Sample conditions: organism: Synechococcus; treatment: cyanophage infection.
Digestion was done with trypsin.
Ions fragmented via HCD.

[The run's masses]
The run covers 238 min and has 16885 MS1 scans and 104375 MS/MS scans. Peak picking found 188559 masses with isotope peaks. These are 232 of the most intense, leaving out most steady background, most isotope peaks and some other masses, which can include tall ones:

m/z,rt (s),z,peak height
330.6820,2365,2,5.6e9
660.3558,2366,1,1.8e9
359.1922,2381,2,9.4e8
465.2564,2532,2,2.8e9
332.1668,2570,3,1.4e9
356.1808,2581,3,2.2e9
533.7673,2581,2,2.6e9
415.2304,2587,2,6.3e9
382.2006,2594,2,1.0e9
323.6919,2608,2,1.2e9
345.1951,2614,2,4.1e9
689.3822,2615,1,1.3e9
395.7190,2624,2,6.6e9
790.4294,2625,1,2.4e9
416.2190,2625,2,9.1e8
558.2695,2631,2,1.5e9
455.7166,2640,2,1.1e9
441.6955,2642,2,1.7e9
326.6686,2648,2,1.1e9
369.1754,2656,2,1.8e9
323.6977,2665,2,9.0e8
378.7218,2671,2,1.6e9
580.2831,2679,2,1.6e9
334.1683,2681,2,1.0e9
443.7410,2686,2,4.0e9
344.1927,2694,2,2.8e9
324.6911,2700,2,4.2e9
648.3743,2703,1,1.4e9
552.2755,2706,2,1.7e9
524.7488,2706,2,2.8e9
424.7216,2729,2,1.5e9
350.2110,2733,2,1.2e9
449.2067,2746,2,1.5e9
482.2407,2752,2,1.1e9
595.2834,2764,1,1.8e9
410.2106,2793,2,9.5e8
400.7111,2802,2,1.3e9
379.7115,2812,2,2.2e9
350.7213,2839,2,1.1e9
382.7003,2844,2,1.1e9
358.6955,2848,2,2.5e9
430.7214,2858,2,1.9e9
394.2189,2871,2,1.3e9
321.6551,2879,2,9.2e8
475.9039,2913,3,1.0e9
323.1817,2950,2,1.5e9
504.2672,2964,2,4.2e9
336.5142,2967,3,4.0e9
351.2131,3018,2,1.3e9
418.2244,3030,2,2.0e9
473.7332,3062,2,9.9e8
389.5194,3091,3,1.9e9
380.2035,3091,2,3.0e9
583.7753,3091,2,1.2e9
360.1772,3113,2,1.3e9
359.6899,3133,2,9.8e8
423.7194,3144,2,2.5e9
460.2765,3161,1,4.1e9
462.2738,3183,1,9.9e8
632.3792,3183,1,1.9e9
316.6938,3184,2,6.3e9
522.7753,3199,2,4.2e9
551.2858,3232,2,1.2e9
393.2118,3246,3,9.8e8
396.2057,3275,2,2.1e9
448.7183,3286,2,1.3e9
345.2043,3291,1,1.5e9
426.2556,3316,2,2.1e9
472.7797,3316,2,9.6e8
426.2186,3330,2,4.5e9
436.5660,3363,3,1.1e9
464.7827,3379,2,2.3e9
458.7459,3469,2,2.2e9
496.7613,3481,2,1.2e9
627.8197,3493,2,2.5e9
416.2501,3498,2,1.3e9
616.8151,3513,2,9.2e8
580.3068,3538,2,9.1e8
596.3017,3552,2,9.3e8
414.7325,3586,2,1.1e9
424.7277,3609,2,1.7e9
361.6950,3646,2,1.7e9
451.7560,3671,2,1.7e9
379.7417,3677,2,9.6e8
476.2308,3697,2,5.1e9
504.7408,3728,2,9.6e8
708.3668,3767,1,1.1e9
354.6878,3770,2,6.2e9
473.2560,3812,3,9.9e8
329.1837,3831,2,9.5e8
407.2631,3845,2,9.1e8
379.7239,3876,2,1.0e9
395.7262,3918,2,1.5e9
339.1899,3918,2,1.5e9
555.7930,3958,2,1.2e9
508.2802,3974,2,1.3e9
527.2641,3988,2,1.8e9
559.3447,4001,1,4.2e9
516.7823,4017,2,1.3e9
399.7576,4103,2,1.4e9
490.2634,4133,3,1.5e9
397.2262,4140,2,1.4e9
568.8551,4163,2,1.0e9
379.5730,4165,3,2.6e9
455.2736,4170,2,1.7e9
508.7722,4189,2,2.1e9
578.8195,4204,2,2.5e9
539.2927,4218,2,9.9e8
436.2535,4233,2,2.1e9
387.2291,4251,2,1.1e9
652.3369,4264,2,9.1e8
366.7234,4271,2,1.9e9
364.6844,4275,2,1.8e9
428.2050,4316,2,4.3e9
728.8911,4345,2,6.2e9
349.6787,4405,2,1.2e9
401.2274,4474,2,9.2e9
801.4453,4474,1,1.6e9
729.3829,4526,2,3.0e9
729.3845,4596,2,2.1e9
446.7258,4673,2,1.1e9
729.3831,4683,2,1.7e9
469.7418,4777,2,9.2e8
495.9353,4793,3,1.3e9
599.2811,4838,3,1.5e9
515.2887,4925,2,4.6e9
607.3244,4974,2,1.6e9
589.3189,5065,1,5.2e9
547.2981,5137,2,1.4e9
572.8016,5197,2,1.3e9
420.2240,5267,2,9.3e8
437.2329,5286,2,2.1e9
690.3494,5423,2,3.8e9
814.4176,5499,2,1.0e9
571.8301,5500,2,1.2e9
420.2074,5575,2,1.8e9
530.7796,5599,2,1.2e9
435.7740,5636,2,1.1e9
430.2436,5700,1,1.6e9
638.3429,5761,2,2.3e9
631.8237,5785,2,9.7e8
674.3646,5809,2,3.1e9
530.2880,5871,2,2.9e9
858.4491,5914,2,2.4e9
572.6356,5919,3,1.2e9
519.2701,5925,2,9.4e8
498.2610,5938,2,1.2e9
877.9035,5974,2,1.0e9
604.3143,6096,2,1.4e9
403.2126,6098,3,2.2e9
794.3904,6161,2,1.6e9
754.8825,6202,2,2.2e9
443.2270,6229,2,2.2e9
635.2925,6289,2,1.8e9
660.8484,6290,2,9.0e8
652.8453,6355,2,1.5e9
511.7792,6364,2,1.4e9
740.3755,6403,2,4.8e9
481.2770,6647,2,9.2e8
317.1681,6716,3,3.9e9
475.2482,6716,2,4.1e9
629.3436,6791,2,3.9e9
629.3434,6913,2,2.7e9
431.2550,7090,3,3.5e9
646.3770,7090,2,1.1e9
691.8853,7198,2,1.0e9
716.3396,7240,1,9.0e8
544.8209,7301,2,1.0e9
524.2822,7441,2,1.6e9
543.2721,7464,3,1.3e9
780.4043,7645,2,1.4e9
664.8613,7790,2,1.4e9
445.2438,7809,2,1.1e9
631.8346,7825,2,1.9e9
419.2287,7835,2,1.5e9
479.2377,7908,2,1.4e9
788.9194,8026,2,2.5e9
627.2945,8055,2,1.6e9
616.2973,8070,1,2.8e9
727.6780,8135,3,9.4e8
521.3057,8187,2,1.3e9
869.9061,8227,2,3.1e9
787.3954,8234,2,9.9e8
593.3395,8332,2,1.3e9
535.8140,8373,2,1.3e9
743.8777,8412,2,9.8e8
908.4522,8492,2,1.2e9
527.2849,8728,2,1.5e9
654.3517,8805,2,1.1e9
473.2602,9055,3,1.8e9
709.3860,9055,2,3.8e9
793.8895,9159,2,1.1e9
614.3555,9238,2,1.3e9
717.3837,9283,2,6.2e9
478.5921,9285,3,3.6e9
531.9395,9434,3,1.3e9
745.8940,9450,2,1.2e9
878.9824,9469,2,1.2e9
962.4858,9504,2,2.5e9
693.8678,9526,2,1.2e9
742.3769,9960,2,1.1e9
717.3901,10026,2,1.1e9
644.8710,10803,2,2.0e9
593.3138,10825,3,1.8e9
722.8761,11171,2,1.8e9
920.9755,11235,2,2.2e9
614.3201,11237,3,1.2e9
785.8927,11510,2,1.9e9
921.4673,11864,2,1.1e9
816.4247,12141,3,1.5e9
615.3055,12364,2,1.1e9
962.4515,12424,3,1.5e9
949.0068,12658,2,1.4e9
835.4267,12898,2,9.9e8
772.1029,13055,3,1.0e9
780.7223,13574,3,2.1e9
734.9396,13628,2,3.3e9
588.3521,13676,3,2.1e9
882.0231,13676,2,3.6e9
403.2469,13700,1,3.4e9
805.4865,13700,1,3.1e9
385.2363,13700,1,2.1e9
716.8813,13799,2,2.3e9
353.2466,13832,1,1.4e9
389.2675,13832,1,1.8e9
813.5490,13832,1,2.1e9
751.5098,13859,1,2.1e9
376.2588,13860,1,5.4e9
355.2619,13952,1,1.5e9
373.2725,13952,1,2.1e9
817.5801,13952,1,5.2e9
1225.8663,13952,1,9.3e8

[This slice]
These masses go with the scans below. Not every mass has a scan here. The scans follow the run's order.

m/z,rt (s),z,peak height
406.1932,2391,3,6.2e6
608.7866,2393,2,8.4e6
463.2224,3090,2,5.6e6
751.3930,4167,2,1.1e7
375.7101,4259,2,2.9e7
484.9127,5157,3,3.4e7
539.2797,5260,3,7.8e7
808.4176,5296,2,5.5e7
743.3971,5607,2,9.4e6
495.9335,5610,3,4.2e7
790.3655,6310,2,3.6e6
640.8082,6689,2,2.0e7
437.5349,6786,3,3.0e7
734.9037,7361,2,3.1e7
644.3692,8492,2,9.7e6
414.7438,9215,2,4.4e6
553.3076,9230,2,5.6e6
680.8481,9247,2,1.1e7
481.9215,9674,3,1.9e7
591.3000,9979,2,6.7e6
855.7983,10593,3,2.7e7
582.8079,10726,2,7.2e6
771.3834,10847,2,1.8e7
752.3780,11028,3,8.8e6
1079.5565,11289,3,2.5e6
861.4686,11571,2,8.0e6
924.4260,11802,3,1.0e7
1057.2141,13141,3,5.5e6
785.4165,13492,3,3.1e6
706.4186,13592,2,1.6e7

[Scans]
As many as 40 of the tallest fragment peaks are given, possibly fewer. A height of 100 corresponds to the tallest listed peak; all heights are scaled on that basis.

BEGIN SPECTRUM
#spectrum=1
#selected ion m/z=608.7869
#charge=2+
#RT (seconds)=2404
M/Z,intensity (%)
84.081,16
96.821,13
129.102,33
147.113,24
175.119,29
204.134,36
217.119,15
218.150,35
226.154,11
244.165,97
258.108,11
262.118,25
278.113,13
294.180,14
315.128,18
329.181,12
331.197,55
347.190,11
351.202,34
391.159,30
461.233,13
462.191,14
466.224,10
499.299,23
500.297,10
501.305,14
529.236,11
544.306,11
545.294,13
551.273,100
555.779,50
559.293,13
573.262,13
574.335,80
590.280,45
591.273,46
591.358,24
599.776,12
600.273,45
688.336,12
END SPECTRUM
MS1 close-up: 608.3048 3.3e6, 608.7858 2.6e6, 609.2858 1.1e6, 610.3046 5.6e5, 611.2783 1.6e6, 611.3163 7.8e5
Matched peaks: {"175.119": "y(1)", "559.293": "y(4)", "688.336": "y(5)", "551.273": "y(9)++", "258.108": "b(3)", "529.236": "b(5)", "599.776": "parent-H2O++", "600.273": "parent-NH3++"}
Top candidate: DAARDEQQQR - almost certain

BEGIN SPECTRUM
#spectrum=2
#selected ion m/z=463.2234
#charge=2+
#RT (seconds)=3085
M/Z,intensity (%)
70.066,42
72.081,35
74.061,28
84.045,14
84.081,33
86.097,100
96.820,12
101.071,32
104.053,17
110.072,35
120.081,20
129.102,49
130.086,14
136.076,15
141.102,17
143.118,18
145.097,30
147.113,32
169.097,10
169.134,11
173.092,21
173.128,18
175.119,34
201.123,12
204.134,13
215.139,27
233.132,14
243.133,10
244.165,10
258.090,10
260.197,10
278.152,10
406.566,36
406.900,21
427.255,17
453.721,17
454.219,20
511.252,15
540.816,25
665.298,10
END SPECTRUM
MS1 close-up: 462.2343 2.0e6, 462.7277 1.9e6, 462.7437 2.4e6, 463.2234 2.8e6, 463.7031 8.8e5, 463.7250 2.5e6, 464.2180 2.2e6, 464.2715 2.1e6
Matched peaks: {"147.113": "y(1)", "243.133": "b(2)", "129.102": "y(1)-H2O", "130.086": "y(1)-NH3", "665.298": "y(5)-H2O", "215.139": "a(2)", "454.219": "parent-H2O++", "84.045": "immonium E-H2O", "84.081": "immonium K-NH3", "86.097": "immonium L/I", "104.053": "immonium M"}
Top candidate: LEM(+15.99)ELM(+15.99)K - highly likely

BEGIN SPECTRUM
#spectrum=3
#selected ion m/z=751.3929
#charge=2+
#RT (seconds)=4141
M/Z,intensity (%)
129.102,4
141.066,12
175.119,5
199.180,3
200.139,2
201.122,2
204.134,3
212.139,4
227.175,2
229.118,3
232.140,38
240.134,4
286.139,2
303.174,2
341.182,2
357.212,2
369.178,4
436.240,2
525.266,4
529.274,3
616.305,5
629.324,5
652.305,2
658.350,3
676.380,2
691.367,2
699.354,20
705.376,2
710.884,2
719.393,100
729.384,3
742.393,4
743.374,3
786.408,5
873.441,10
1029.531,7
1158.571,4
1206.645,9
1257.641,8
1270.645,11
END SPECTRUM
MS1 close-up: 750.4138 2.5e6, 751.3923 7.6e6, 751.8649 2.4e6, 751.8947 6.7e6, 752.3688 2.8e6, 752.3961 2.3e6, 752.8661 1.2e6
Matched peaks: {"175.119": "y(1)", "232.140": "y(2)", "658.350": "y(6)", "436.240": "y(8)++", "227.175": "b(2)", "1270.645": "b(12)", "1206.645": "b(12)-CH4SO", "199.180": "a(2)", "719.393": "parent-CH4SO++", "742.393": "parent-H2O++"}
Top candidate: IIAGM(+15.99)EGRPLTDGR - highly likely

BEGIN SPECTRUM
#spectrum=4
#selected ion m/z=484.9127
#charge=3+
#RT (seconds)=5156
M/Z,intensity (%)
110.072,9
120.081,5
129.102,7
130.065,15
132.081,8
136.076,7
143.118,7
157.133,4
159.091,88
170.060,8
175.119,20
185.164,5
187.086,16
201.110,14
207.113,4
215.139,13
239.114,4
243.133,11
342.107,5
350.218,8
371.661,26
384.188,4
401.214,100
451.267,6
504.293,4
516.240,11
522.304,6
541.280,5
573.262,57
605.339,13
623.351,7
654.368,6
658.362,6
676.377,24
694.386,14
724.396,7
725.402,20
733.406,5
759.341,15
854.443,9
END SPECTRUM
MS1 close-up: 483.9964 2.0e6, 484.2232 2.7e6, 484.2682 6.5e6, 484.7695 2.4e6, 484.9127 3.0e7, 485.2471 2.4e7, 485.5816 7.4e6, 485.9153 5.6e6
Matched peaks: {"175.119": "y(1)", "401.214": "y(3)", "201.110": "y(3)++", "516.240": "y(4)", "573.262": "y(5)", "759.341": "y(6)", "350.218": "b(3)", "451.267": "b(4)", "522.304": "b(5)", "623.351": "b(6)", "694.386": "b(7)", "384.188": "y(3)-NH3", "371.661": "y(6)-NH3++", "504.293": "b(5)-H2O", "605.339": "b(6)-H2O", "676.377": "b(7)-H2O", "185.164": "a(2)", "239.114": "internal HT", "110.072": "immonium H", "159.091": "immonium W"}
Top candidate: VIHTATAWGDPER - almost certain

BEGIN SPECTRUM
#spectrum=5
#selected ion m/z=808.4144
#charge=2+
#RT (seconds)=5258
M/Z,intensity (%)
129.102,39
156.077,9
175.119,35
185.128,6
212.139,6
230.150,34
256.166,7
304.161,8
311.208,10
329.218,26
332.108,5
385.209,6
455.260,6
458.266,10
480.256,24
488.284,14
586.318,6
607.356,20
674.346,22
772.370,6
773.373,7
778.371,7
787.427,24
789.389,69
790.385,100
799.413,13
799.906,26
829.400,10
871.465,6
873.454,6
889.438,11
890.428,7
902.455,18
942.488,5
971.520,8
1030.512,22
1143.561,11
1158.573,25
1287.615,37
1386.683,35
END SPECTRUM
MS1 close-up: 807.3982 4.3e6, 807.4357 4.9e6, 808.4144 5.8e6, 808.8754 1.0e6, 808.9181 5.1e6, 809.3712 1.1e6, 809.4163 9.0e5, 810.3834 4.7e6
Matched peaks: {"175.119": "y(1)", "304.161": "y(2)", "488.284": "y(4)", "674.346": "y(6)", "787.427": "y(7)", "902.455": "y(8)", "1030.512": "y(9)", "1158.573": "y(10)", "1287.615": "y(11)", "1386.683": "y(12)", "230.150": "b(2)", "329.218": "b(3)", "586.318": "b(5)", "829.400": "b(7)", "942.488": "b(8)", "385.209": "y(7)-H2O++", "212.139": "b(2)-H2O", "311.208": "b(3)-H2O", "799.413": "parent-H2O++", "799.906": "parent-NH3++", "185.128": "internal AI"}
Top candidate: TKVEQQDLGEAIER - almost certain

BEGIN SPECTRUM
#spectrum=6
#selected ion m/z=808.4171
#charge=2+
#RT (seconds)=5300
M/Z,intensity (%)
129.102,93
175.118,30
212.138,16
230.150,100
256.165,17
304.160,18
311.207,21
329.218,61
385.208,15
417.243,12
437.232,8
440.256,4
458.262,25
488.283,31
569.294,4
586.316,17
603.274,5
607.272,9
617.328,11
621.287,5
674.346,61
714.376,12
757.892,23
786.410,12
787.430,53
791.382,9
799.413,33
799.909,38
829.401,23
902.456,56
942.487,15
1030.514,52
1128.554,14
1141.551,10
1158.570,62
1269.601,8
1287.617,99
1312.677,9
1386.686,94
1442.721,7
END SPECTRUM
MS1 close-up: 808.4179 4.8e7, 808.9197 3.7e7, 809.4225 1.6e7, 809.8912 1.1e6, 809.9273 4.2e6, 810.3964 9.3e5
Same precursor as scan 5. Recurring here: that scan's y(4), y(6), y(7), y(8), y(9), y(10), y(11) and y(12).
Matched peaks: {"175.118": "y(1)", "304.160": "y(2)", "417.243": "y(3)", "488.283": "y(4)", "617.328": "y(5)", "674.346": "y(6)", "787.430": "y(7)", "902.456": "y(8)", "1030.514": "y(9)", "1158.570": "y(10)", "1287.617": "y(11)", "1386.686": "y(12)", "757.892": "y(13)++", "230.150": "b(2)", "329.218": "b(3)", "458.262": "b(4)", "586.316": "b(5)", "714.376": "b(6)", "829.401": "b(7)", "942.487": "b(8)", "1128.554": "b(10)", "1312.677": "b(12)", "385.208": "y(7)-H2O++", "1141.551": "y(10)-NH3", "1269.601": "y(11)-H2O", "212.138": "b(2)-H2O", "311.207": "b(3)-H2O", "569.294": "b(5)-NH3", "799.413": "parent-H2O++", "799.909": "parent-NH3++"}
Top candidate: TKVEQQDLGEAIER - almost certain

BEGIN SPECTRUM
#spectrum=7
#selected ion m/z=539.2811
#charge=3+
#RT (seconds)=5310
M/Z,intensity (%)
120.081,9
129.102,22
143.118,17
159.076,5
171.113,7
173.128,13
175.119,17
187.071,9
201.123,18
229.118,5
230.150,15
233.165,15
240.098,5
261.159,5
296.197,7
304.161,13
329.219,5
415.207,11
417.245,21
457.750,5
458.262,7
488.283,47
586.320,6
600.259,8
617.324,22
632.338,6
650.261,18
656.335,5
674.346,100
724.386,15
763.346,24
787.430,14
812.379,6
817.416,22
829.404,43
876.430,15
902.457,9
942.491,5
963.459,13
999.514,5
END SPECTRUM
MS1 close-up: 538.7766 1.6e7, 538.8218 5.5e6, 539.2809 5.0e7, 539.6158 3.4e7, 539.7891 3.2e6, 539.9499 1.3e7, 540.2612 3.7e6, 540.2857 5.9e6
Same neutral mass as scan 6, in a different charge state and at about the same time. The peaks in common include that scan's y(1), y(2), y(3), y(4), y(5), y(6), y(7) and y(8).
Matched peaks: {"175.119": "y(1)", "304.161": "y(2)", "417.245": "y(3)", "488.283": "y(4)", "617.324": "y(5)", "674.346": "y(6)", "787.430": "y(7)", "902.457": "y(8)", "230.150": "b(2)", "329.219": "b(3)", "458.262": "b(4)", "586.320": "b(5)", "829.404": "b(7)", "415.207": "b(7)++", "942.491": "b(8)", "999.514": "b(9)", "656.335": "y(6)-H2O", "812.379": "b(7)-NH3", "143.118": "internal LG-CO", "159.076": "internal GE-CO", "171.113": "internal LG", "187.071": "internal GE", "201.123": "internal VE-CO", "229.118": "internal VE"}
Top candidate: TKVEQQDLGEAIER - almost certain

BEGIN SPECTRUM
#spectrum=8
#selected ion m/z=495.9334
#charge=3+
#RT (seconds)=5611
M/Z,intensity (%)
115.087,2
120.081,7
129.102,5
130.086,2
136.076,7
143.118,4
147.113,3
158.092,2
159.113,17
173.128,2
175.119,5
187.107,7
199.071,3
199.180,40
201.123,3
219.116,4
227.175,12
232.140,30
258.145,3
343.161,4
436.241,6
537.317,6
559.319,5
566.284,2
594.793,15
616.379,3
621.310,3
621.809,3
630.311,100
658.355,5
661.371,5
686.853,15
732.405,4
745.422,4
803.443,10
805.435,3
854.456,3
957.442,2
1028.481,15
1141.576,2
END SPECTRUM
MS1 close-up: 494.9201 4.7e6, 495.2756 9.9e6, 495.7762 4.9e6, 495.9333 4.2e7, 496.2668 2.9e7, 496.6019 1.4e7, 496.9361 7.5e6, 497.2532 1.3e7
Against scan 3, this peptide measures about 15.99 Da lighter. The peaks in common include scan 3's b(2), y(1), y(2), y(6) and y(8)++.
Matched peaks: {"175.119": "y(1)", "232.140": "y(2)", "658.355": "y(6)", "436.241": "y(8)++", "566.284": "y(10)++", "594.793": "y(11)++", "630.311": "y(12)++", "686.853": "y(13)++", "227.175": "b(2)", "158.092": "y(1)-NH3", "854.456": "y(8)-NH3", "621.310": "y(12)-H2O++", "199.180": "a(2)", "621.809": "y(12)-H2O++ iso1"}
Top candidate: IIAGMEGRPLTDGR - almost certain

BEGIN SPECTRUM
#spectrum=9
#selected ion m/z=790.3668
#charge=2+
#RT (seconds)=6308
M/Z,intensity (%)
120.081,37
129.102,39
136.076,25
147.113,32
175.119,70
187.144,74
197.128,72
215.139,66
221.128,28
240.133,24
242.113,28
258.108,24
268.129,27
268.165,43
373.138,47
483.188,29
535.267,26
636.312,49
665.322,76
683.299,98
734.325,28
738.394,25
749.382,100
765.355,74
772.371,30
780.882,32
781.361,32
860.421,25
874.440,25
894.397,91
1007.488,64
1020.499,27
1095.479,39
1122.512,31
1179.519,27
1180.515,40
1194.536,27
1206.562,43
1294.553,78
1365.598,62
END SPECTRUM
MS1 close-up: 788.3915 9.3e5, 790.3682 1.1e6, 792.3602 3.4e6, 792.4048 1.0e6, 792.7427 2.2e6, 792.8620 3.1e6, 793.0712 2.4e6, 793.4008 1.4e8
Matched peaks: {"175.119": "y(1)", "535.267": "y(5)", "636.312": "y(6)", "765.355": "y(7)", "894.397": "y(8)", "1007.488": "y(9)", "1122.512": "y(10)", "1179.519": "y(11)", "1294.553": "y(12)", "1365.598": "y(13)", "683.299": "y(13)++", "215.139": "b(2)", "197.128": "b(2)-H2O", "268.165": "b(3)-H2O", "187.144": "a(2)", "781.361": "parent-H2O++"}
Top candidate: ITAN(+0.98)GDLEETSAAMR - highly likely

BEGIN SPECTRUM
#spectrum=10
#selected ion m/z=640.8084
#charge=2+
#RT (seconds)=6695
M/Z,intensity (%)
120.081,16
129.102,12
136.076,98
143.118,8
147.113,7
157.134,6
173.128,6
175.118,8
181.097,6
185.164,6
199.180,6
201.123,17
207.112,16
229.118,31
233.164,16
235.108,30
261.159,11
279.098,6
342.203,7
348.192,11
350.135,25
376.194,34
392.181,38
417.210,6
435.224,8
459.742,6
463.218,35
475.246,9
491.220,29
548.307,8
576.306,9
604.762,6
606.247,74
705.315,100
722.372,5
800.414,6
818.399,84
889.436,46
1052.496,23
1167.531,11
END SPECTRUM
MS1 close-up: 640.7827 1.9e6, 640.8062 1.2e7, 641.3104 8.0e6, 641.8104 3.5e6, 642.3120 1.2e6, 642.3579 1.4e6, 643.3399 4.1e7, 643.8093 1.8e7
Matched peaks: {"175.118": "y(1)", "376.194": "y(4)", "491.220": "y(5)", "606.247": "y(6)", "705.315": "y(7)", "818.399": "y(8)", "889.436": "y(9)", "1052.496": "y(10)", "1167.531": "y(11)", "229.118": "b(2)", "392.181": "b(3)", "463.218": "b(4)", "576.306": "b(5)", "201.123": "a(2)", "435.224": "a(4)", "548.307": "a(5)", "207.112": "internal YA-CO", "235.108": "internal YA", "279.098": "internal DY", "348.192": "internal YAL", "350.135": "internal DYA", "136.076": "immonium Y"}
Top candidate: LDYALVDDGSGR - almost certain

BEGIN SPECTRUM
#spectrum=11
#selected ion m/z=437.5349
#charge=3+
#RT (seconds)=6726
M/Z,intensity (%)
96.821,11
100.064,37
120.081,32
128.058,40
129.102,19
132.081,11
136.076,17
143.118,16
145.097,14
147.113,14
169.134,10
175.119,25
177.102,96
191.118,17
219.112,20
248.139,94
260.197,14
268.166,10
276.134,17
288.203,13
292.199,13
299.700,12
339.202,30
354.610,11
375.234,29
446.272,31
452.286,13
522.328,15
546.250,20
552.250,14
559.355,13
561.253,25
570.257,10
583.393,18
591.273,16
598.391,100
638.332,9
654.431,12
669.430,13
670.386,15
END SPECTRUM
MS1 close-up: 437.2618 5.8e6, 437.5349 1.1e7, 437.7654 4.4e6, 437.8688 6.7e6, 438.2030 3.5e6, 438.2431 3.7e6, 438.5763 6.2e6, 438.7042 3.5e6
Matched peaks: no assignments
Top candidate: unassigned

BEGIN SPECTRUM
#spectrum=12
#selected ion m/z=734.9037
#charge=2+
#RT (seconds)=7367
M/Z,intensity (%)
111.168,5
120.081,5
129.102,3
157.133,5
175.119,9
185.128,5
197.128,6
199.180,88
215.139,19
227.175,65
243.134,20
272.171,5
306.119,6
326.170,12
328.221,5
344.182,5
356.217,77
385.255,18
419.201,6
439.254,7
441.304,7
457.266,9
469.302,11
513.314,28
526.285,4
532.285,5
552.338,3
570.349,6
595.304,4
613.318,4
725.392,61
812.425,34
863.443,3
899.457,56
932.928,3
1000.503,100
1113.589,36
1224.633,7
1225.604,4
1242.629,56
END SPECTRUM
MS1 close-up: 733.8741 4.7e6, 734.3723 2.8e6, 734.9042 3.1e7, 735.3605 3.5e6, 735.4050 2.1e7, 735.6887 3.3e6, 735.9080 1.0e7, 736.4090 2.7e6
Matched peaks: {"175.119": "y(1)", "385.255": "y(3)", "513.314": "y(4)", "725.392": "y(6)", "812.425": "y(7)", "899.457": "y(8)", "1000.503": "y(9)", "1113.589": "y(10)", "1242.629": "y(11)", "227.175": "b(2)", "356.217": "b(3)", "469.302": "b(4)", "570.349": "b(5)", "1225.604": "y(11)-NH3", "552.338": "b(5)-H2O", "199.180": "a(2)", "328.221": "a(3)", "441.304": "a(4)", "197.128": "internal IT-H2O", "215.139": "internal IT", "243.134": "internal IE", "326.170": "internal EIT-H2O", "344.182": "internal EIT", "457.266": "internal IEIT"}
Top candidate: IIEITSSPDQPLR - almost certain

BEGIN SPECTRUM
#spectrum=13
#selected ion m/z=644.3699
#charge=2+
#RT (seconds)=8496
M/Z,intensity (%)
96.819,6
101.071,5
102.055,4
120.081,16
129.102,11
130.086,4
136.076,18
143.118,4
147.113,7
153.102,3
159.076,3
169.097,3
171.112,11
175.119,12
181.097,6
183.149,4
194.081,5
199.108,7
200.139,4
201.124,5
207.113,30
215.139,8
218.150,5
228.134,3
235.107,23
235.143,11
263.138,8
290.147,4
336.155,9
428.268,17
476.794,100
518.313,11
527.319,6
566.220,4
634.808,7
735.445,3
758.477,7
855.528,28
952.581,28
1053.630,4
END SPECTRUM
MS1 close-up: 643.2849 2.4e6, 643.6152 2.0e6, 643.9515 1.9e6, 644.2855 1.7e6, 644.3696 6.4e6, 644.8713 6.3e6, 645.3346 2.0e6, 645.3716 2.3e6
Matched peaks: {"147.113": "y(1)", "218.150": "y(2)", "758.477": "y(8)", "855.528": "y(9)", "428.268": "y(9)++", "952.581": "y(10)", "476.794": "y(10)++", "1053.630": "y(11)", "527.319": "y(11)++", "235.107": "b(2)", "336.155": "b(3)", "129.102": "y(1)-H2O", "130.086": "y(1)-NH3", "200.139": "y(2)-H2O", "201.124": "y(2)-NH3", "518.313": "y(11)-H2O++", "207.113": "a(2)", "143.118": "internal GI-CO", "171.112": "internal GI", "181.097": "internal TP-H2O", "199.108": "internal TP", "215.139": "internal IT", "120.081": "immonium F"}
Top candidate: SFTPPGITVAVAK - almost certain

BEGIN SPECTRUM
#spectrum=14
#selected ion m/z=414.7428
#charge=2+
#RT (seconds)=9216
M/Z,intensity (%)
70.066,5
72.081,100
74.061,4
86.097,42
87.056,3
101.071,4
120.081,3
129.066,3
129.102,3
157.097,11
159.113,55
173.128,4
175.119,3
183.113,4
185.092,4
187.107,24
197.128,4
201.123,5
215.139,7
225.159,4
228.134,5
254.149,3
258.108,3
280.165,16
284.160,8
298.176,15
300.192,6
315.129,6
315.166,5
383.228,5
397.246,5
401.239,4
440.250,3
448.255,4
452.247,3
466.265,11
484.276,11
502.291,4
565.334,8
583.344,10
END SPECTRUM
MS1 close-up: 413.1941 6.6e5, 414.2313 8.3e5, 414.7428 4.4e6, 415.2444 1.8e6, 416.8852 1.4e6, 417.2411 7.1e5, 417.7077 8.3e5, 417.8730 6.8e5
Matched peaks: no assignments
Top candidate: not identified

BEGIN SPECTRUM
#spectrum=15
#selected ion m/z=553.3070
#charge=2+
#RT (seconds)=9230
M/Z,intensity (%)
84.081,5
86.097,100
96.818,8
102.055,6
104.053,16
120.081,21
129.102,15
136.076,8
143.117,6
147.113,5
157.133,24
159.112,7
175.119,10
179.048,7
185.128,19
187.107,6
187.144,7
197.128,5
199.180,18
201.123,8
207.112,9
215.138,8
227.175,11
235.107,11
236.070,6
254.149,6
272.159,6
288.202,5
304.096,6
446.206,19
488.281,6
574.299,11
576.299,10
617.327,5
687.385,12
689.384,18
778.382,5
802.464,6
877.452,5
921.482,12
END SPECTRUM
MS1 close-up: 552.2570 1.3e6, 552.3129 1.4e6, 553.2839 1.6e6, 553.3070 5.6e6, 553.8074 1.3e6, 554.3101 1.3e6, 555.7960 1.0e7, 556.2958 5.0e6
Matched peaks: {"179.048": "y(1)", "236.070": "y(2)", "446.206": "y(4)", "574.299": "y(5)", "687.385": "y(6)", "921.482": "y(8)", "185.128": "b(2)", "272.159": "b(3)", "254.149": "b(3)-H2O", "157.133": "a(2)", "207.112": "internal SF-CO", "235.107": "internal SF", "84.081": "immonium K-NH3", "86.097": "immonium L/I", "120.081": "immonium F"}
Top candidate: LASFLKPLGC(+57.02) - almost certain

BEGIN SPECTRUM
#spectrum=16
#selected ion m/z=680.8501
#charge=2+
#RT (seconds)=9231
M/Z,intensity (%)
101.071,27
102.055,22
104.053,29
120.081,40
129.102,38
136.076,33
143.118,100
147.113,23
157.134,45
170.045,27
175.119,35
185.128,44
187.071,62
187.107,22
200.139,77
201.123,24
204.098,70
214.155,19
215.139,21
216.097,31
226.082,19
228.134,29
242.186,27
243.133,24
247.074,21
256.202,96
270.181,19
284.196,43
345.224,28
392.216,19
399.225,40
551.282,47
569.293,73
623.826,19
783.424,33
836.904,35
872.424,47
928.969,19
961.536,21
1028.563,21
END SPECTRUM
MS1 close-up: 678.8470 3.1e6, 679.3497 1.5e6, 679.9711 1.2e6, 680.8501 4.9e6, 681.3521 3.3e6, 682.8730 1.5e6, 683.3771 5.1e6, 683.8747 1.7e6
Matched peaks: {"204.098": "y(2)", "284.196": "b(2)", "399.225": "b(3)", "1028.563": "b(9)", "187.071": "y(2)-NH3", "569.293": "b(5)-H2O", "783.424": "b(7)-H2O", "143.118": "a(1)", "256.202": "a(2)", "102.055": "immonium E"}
Top candidate: (+57.02)-LIDSTITNLENA - about even

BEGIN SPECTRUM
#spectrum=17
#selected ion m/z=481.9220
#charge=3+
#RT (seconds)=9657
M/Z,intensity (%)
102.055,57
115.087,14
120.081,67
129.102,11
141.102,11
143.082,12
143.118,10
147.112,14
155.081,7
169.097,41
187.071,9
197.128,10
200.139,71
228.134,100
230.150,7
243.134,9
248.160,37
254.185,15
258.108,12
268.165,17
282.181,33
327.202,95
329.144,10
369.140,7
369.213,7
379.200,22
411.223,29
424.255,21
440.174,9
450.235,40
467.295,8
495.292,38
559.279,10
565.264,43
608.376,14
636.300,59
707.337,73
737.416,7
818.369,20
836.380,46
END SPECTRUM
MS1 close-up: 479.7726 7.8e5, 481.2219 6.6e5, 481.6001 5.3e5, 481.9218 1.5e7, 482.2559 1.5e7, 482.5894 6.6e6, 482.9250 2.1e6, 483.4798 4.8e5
Matched peaks: {"147.112": "y(1)", "248.160": "y(2)", "379.200": "y(3)", "450.235": "y(4)", "565.264": "y(5)", "636.300": "y(6)", "707.337": "y(7)", "836.380": "y(8)", "559.279": "y(11)++", "228.134": "b(2)", "327.202": "b(3)", "424.255": "b(4)", "495.292": "b(5)", "608.376": "b(6)", "737.416": "b(7)", "129.102": "y(1)-H2O", "230.150": "y(2)-H2O", "818.369": "y(8)-H2O", "200.139": "a(2)", "467.295": "a(5)", "115.087": "internal AA-CO", "141.102": "internal PA-CO", "143.082": "internal AA", "169.097": "internal PA", "187.071": "internal AD", "197.128": "internal VP", "243.134": "internal IE", "258.108": "internal AAD", "268.165": "internal VPA", "282.181": "internal PAI", "329.144": "internal AADA", "411.223": "internal PAIE", "102.055": "immonium E"}
Top candidate: (+57.02)-GLVPAIEAADAMTK - more likely than not

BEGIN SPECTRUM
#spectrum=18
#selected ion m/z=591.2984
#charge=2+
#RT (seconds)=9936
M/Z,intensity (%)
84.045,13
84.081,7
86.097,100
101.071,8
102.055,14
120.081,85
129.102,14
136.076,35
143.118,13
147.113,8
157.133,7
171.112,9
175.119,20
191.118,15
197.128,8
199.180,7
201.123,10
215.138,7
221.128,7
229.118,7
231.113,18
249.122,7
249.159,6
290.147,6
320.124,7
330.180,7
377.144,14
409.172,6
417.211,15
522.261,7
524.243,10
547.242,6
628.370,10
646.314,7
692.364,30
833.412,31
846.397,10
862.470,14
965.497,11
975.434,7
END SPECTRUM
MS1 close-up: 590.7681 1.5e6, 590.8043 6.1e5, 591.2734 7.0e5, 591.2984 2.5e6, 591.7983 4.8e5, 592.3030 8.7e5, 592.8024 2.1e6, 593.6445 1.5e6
Matched peaks: {"147.113": "y(1)", "409.172": "y(3)", "522.261": "y(4)", "692.364": "y(6)", "862.470": "y(8)", "320.124": "b(3)", "377.144": "b(4)", "129.102": "y(1)-H2O", "628.370": "y(6)-CH4SO", "143.118": "internal GI-CO", "171.112": "internal GI", "84.081": "immonium K-NH3", "86.097": "immonium L/I", "120.081": "immonium F"}
Top candidate: N(+0.98)GFGIGILM(+15.99)DK - almost certain

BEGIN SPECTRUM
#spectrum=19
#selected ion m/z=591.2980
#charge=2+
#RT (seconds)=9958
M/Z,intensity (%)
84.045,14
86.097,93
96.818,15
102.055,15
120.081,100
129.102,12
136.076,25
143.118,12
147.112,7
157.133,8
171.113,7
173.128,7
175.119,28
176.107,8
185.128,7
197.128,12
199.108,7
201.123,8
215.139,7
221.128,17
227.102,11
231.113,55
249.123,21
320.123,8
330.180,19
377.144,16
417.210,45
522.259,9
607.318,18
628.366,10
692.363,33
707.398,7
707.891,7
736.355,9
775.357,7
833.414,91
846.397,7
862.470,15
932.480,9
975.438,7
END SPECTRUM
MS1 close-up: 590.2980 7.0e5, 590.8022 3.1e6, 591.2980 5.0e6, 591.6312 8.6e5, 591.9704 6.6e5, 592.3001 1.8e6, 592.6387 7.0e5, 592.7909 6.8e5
The same precursor as scan 18 and at about the same time. The peaks in common include that scan's b(3), b(4), y(1), y(4), y(6) and y(8).
Matched peaks: {"147.112": "y(1)", "522.259": "y(4)", "692.363": "y(6)", "862.470": "y(8)", "320.123": "b(3)", "377.144": "b(4)", "129.102": "y(1)-H2O", "628.366": "y(6)-CH4SO", "86.097": "immonium L/I", "120.081": "immonium F"}
Top candidate: N(+0.98)GFGIGILM(+15.99)DK - more likely than not

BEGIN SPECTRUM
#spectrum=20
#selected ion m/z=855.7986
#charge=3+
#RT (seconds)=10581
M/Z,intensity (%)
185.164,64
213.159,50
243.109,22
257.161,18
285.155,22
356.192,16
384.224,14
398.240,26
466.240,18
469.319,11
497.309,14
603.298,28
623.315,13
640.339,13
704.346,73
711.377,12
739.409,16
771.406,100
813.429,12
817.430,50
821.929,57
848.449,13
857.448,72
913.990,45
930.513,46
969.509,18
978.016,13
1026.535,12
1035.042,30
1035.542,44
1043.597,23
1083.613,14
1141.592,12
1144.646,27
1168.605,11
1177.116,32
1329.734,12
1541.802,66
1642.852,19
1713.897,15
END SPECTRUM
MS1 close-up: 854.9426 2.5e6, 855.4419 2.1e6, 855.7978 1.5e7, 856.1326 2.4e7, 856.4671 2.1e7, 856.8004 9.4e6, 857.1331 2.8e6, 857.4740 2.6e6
Matched peaks: {"466.240": "y(3)", "603.298": "y(4)", "704.346": "y(5)", "817.430": "y(6)", "930.513": "y(7)", "1043.597": "y(8)", "1144.646": "y(9)", "1329.734": "y(11)", "1541.802": "y(13)", "771.406": "y(13)++", "1642.852": "y(14)", "821.929": "y(14)++", "1713.897": "y(15)", "857.448": "y(15)++", "913.990": "y(16)++", "978.016": "y(17)++", "1035.042": "y(18)++", "1141.592": "y(21)++", "1177.116": "y(22)++", "213.159": "b(2)", "398.240": "b(5)", "497.309": "b(6)", "739.409": "b(8)", "848.449": "y(15)-H2O++", "969.509": "y(17)-NH3++", "1026.535": "y(18)-NH3++", "1168.605": "y(22)-NH3++", "185.164": "a(2)", "243.109": "internal NQ", "285.155": "internal VAGG", "356.192": "internal NQL", "1035.542": "y(18)++ iso1"}
Top candidate: IVAGGVNQLATPDNATLLITHYQR - almost certain

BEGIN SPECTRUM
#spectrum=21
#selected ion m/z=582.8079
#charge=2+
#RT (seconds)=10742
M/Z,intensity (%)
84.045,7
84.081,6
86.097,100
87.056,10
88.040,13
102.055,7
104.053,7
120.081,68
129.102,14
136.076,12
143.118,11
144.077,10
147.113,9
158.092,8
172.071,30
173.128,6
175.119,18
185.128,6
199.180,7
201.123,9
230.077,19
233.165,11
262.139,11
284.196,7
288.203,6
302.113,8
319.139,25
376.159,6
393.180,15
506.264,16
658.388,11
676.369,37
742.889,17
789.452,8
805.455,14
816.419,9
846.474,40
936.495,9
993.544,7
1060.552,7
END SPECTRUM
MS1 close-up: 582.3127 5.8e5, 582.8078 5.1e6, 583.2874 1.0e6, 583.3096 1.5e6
Matched peaks: {"147.113": "y(1)", "262.139": "y(2)", "393.180": "y(3)", "506.264": "y(4)", "676.369": "y(6)", "789.452": "y(7)", "846.474": "y(8)", "993.544": "y(9)", "172.071": "b(2)", "319.139": "b(3)", "376.159": "b(4)", "129.102": "y(1)-H2O", "302.113": "b(3)-NH3", "87.056": "a(1)", "144.077": "a(2)", "284.196": "internal IGI", "84.081": "immonium K-NH3", "86.097": "immonium L/I", "88.040": "immonium D", "104.053": "immonium M", "120.081": "immonium F"}
Top candidate: NGFGIGILMDK - almost certain

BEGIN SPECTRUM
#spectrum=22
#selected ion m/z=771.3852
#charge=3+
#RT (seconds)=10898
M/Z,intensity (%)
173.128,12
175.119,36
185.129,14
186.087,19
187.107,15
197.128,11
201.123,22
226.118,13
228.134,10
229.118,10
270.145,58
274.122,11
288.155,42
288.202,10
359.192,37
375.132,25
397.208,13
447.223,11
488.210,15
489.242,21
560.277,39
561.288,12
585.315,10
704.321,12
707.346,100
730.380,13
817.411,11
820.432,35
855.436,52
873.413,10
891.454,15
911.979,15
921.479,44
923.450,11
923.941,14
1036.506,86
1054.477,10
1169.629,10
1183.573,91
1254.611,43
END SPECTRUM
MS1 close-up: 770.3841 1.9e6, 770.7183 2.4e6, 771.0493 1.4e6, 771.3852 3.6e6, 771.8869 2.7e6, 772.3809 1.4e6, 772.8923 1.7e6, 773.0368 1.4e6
Matched peaks: {"855.436": "y(18)++", "911.979": "y(19)++", "375.132": "b(3)", "488.210": "b(4)", "187.107": "a(2)"}
Top candidate: DVC(+57.02)LIPTSAHGTNPASAVMAGLK with an M+2 precursor - about even; else TVHGNPQRFRESYWEHIR - less likely

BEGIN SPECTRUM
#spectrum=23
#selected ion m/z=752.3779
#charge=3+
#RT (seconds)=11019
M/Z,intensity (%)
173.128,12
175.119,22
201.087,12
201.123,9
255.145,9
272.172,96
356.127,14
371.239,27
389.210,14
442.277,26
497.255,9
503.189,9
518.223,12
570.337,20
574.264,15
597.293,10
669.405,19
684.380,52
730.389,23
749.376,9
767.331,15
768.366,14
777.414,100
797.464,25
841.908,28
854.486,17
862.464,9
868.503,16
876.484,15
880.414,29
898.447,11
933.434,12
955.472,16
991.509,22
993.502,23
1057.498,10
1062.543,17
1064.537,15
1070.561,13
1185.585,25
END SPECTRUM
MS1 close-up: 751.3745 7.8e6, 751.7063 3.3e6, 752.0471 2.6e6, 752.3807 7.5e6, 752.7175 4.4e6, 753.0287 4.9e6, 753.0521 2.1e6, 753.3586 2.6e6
Matched peaks: {"777.414": "y(6)", "389.210": "y(6)++", "876.484": "y(7)", "991.509": "y(8)", "1062.543": "y(9)", "767.331": "b(7)", "880.414": "b(8)", "993.502": "b(9)", "497.255": "b(9)++", "1064.537": "b(10)", "597.293": "b(11)++", "518.223": "internal PYEQ"}
Top candidate: MPGHMNVLLAEADVPYEQLK - highly likely

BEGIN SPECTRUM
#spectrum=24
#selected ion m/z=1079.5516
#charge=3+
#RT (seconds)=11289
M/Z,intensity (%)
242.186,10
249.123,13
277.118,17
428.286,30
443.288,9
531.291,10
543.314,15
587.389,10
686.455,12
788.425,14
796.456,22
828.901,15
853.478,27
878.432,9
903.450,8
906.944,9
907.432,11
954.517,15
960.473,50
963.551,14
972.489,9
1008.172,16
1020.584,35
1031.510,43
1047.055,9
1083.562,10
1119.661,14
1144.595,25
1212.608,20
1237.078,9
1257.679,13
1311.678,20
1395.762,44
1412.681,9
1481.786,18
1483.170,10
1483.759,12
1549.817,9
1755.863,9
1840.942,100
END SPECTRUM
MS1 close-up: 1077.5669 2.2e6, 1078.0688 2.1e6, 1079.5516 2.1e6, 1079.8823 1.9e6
Matched peaks: no assignments
Top candidate: no reliable match

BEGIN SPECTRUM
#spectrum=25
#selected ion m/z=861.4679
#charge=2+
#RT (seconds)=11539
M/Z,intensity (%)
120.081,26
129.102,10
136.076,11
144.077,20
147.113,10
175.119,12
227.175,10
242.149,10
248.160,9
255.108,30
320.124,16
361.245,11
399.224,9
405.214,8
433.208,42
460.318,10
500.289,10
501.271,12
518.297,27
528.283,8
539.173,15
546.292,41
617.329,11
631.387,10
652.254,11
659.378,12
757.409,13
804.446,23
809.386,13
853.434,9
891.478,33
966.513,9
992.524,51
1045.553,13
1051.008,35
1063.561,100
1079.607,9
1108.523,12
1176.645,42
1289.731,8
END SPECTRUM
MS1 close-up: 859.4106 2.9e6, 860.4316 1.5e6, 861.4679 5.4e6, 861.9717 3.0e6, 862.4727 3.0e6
Matched peaks: {"147.113": "y(1)", "248.160": "y(2)", "361.245": "y(3)", "460.318": "y(4)", "804.446": "y(8)", "891.478": "y(9)", "992.524": "y(10)", "1063.561": "y(11)", "1176.645": "y(12)", "1289.731": "y(13)", "433.208": "b(4)", "546.292": "b(5)", "659.378": "b(6)", "129.102": "y(1)-H2O", "1045.553": "y(11)-H2O", "528.283": "b(5)-H2O", "405.214": "a(4)", "518.297": "a(5)", "227.175": "internal LI", "320.124": "internal GFD", "399.224": "internal ADVL", "120.081": "immonium F"}
Top candidate: LGFDLIATSGTADVLTK - almost certain

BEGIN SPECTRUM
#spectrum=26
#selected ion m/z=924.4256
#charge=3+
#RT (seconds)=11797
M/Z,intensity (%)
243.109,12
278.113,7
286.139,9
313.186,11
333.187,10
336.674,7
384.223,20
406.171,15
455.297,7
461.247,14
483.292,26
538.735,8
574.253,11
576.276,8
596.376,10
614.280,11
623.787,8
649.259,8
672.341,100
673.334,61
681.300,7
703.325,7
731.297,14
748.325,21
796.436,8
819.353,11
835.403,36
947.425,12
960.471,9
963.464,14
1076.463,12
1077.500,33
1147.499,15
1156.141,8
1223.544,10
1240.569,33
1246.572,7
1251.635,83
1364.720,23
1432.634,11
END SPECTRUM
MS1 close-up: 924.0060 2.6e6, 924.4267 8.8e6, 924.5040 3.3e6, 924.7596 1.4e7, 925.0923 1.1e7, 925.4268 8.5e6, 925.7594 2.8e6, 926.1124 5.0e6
Matched peaks: {"333.187": "y(3)", "461.247": "y(5)", "672.341": "y(7)", "336.674": "y(7)++", "835.403": "y(8)", "963.464": "y(9)", "1077.500": "y(10)", "1240.569": "y(11)", "243.109": "b(3)", "406.171": "b(4)", "649.259": "b(6)", "748.325": "b(7)", "947.425": "b(9)", "1076.463": "b(10)", "1147.499": "b(11)", "1246.572": "b(12)", "1432.634": "b(14)", "1223.544": "y(11)-NH3", "731.297": "b(7)-NH3", "278.113": "internal NY", "286.139": "internal AVD"}
Top candidate: AGNYDQVAQEAVDAVYNQYPNGATGR - almost certain

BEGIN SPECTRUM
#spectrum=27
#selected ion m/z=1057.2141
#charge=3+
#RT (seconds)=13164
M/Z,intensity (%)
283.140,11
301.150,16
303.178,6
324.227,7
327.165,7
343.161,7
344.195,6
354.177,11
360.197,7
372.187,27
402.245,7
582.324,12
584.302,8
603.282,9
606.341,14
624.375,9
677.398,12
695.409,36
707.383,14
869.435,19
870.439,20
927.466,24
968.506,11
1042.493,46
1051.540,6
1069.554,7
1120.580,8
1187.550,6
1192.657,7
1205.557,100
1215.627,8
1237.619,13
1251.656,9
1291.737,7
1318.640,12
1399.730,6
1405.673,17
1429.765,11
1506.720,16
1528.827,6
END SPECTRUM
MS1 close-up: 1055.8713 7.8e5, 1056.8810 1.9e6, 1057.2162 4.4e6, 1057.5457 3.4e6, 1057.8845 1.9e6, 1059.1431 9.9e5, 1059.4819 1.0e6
Matched peaks: {"303.178": "y(2)", "402.245": "y(3)", "707.383": "y(6)", "870.439": "y(7)", "927.466": "y(8)", "1042.493": "y(9)", "1205.557": "y(10)", "603.282": "y(10)++", "1318.640": "y(11)", "1405.673": "y(12)", "1506.720": "y(13)", "1237.619": "y(23)++", "301.150": "b(4)", "372.187": "b(5)", "582.324": "b(7)", "695.409": "b(8)", "1187.550": "y(10)-H2O", "283.140": "b(4)-H2O", "354.177": "b(5)-H2O", "677.398": "b(8)-H2O", "344.195": "a(5)", "324.227": "internal PIL", "327.165": "internal PGAT", "343.161": "internal VQD"}
Top candidate: ASAAAPILPGATVTVQDVTSIYN(+0.98)GYTGFVQR with an M+1 precursor - highly likely

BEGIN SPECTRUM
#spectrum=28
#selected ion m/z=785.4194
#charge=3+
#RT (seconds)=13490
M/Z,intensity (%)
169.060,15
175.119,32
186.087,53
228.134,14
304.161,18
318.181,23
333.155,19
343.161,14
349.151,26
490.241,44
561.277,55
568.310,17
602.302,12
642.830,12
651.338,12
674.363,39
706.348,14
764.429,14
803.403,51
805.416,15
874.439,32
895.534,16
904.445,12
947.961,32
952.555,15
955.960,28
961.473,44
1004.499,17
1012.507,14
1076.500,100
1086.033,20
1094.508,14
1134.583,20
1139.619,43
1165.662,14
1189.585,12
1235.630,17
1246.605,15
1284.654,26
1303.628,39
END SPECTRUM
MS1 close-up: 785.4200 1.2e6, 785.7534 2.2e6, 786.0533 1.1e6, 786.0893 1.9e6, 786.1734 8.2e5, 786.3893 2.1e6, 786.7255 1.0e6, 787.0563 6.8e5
Matched peaks: {"175.119": "y(1)", "304.161": "y(2)", "490.241": "y(3)", "561.277": "y(4)", "674.363": "y(5)", "803.403": "y(6)", "874.439": "y(7)", "961.473": "y(8)", "1076.500": "y(9)", "1189.585": "y(10)", "1246.605": "y(11)", "1303.628": "y(12)", "568.310": "b(7)", "1165.662": "b(14)", "764.429": "b(9)-H2O", "228.134": "internal GGI", "343.161": "internal GGID"}
Top candidate: ASAGPALTLIGVGGIDSAEIAWER - almost certain

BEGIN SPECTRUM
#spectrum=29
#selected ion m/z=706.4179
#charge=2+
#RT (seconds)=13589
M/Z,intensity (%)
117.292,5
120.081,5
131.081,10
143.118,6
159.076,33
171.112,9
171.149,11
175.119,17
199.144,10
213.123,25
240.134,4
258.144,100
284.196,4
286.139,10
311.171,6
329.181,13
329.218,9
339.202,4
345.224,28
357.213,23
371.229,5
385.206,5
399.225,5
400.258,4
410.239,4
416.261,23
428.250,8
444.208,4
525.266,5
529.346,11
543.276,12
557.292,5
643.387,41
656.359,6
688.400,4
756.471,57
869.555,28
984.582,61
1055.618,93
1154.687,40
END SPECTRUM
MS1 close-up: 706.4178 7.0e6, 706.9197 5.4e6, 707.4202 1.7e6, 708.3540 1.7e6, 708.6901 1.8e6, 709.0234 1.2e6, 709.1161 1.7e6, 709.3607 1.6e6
Matched peaks: {"175.119": "y(1)", "345.224": "y(3)", "416.261": "y(4)", "529.346": "y(5)", "643.387": "y(6)", "756.471": "y(7)", "869.555": "y(8)", "984.582": "y(9)", "1055.618": "y(10)", "1154.687": "y(11)", "159.076": "b(2)", "258.144": "b(3)", "357.213": "b(4)", "428.250": "b(5)", "543.276": "b(6)", "656.359": "b(7)", "240.134": "b(3)-H2O", "339.202": "b(4)-H2O", "410.239": "b(5)-H2O", "525.266": "b(6)-H2O", "131.081": "a(2)", "329.218": "a(4)", "400.258": "a(5)", "143.118": "internal AV-CO", "171.112": "internal AV", "171.149": "internal VV-CO", "199.144": "internal VV", "286.139": "internal VAD", "385.206": "internal VVAD", "399.225": "internal VADI"}
Top candidate: SAVVADILNIAGIR - almost certain

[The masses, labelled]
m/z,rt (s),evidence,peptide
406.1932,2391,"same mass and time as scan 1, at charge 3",DAARDEQQQR
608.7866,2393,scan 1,DAARDEQQQR
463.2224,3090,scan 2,LEM(+15.99)ELM(+15.99)K
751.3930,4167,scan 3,IIAGM(+15.99)EGRPLTDGR
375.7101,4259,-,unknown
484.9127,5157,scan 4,VIHTATAWGDPER
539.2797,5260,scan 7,TKVEQQDLGEAIER
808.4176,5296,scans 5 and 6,TKVEQQDLGEAIER
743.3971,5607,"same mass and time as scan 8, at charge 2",IIAGMEGRPLTDGR
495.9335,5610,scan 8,IIAGMEGRPLTDGR
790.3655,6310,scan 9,ITAN(+0.98)GDLEETSAAMR
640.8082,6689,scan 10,LDYALVDDGSGR
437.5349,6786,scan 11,unknown
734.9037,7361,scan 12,IIEITSSPDQPLR
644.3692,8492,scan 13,SFTPPGITVAVAK
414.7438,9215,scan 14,unknown
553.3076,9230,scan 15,LASFLKPLGC(+57.02)
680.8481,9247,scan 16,(+57.02)-LIDSTITNLENA (only a guess)
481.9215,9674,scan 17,(+57.02)-GLVPAIEAADAMTK (uncertain)
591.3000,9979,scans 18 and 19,N(+0.98)GFGIGILM(+15.99)DK
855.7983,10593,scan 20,IVAGGVNQLATPDNATLLITHYQR
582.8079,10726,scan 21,NGFGIGILMDK
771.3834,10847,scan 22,DVC(+57.02)LIPTSAHGTNPASAVMAGLK with an M+2 precursor (uncertain)
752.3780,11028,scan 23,MPGHMNVLLAEADVPYEQLK
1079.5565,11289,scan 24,unknown
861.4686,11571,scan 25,LGFDLIATSGTADVLTK
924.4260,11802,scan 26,AGNYDQVAQEAVDAVYNQYPNGATGR
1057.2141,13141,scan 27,ASAAAPILPGATVTVQDVTSIYN(+0.98)GYTGFVQR with an M+1 precursor
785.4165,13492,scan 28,ASAGPALTLIGVGGIDSAEIAWER
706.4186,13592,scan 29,SAVVADILNIAGIR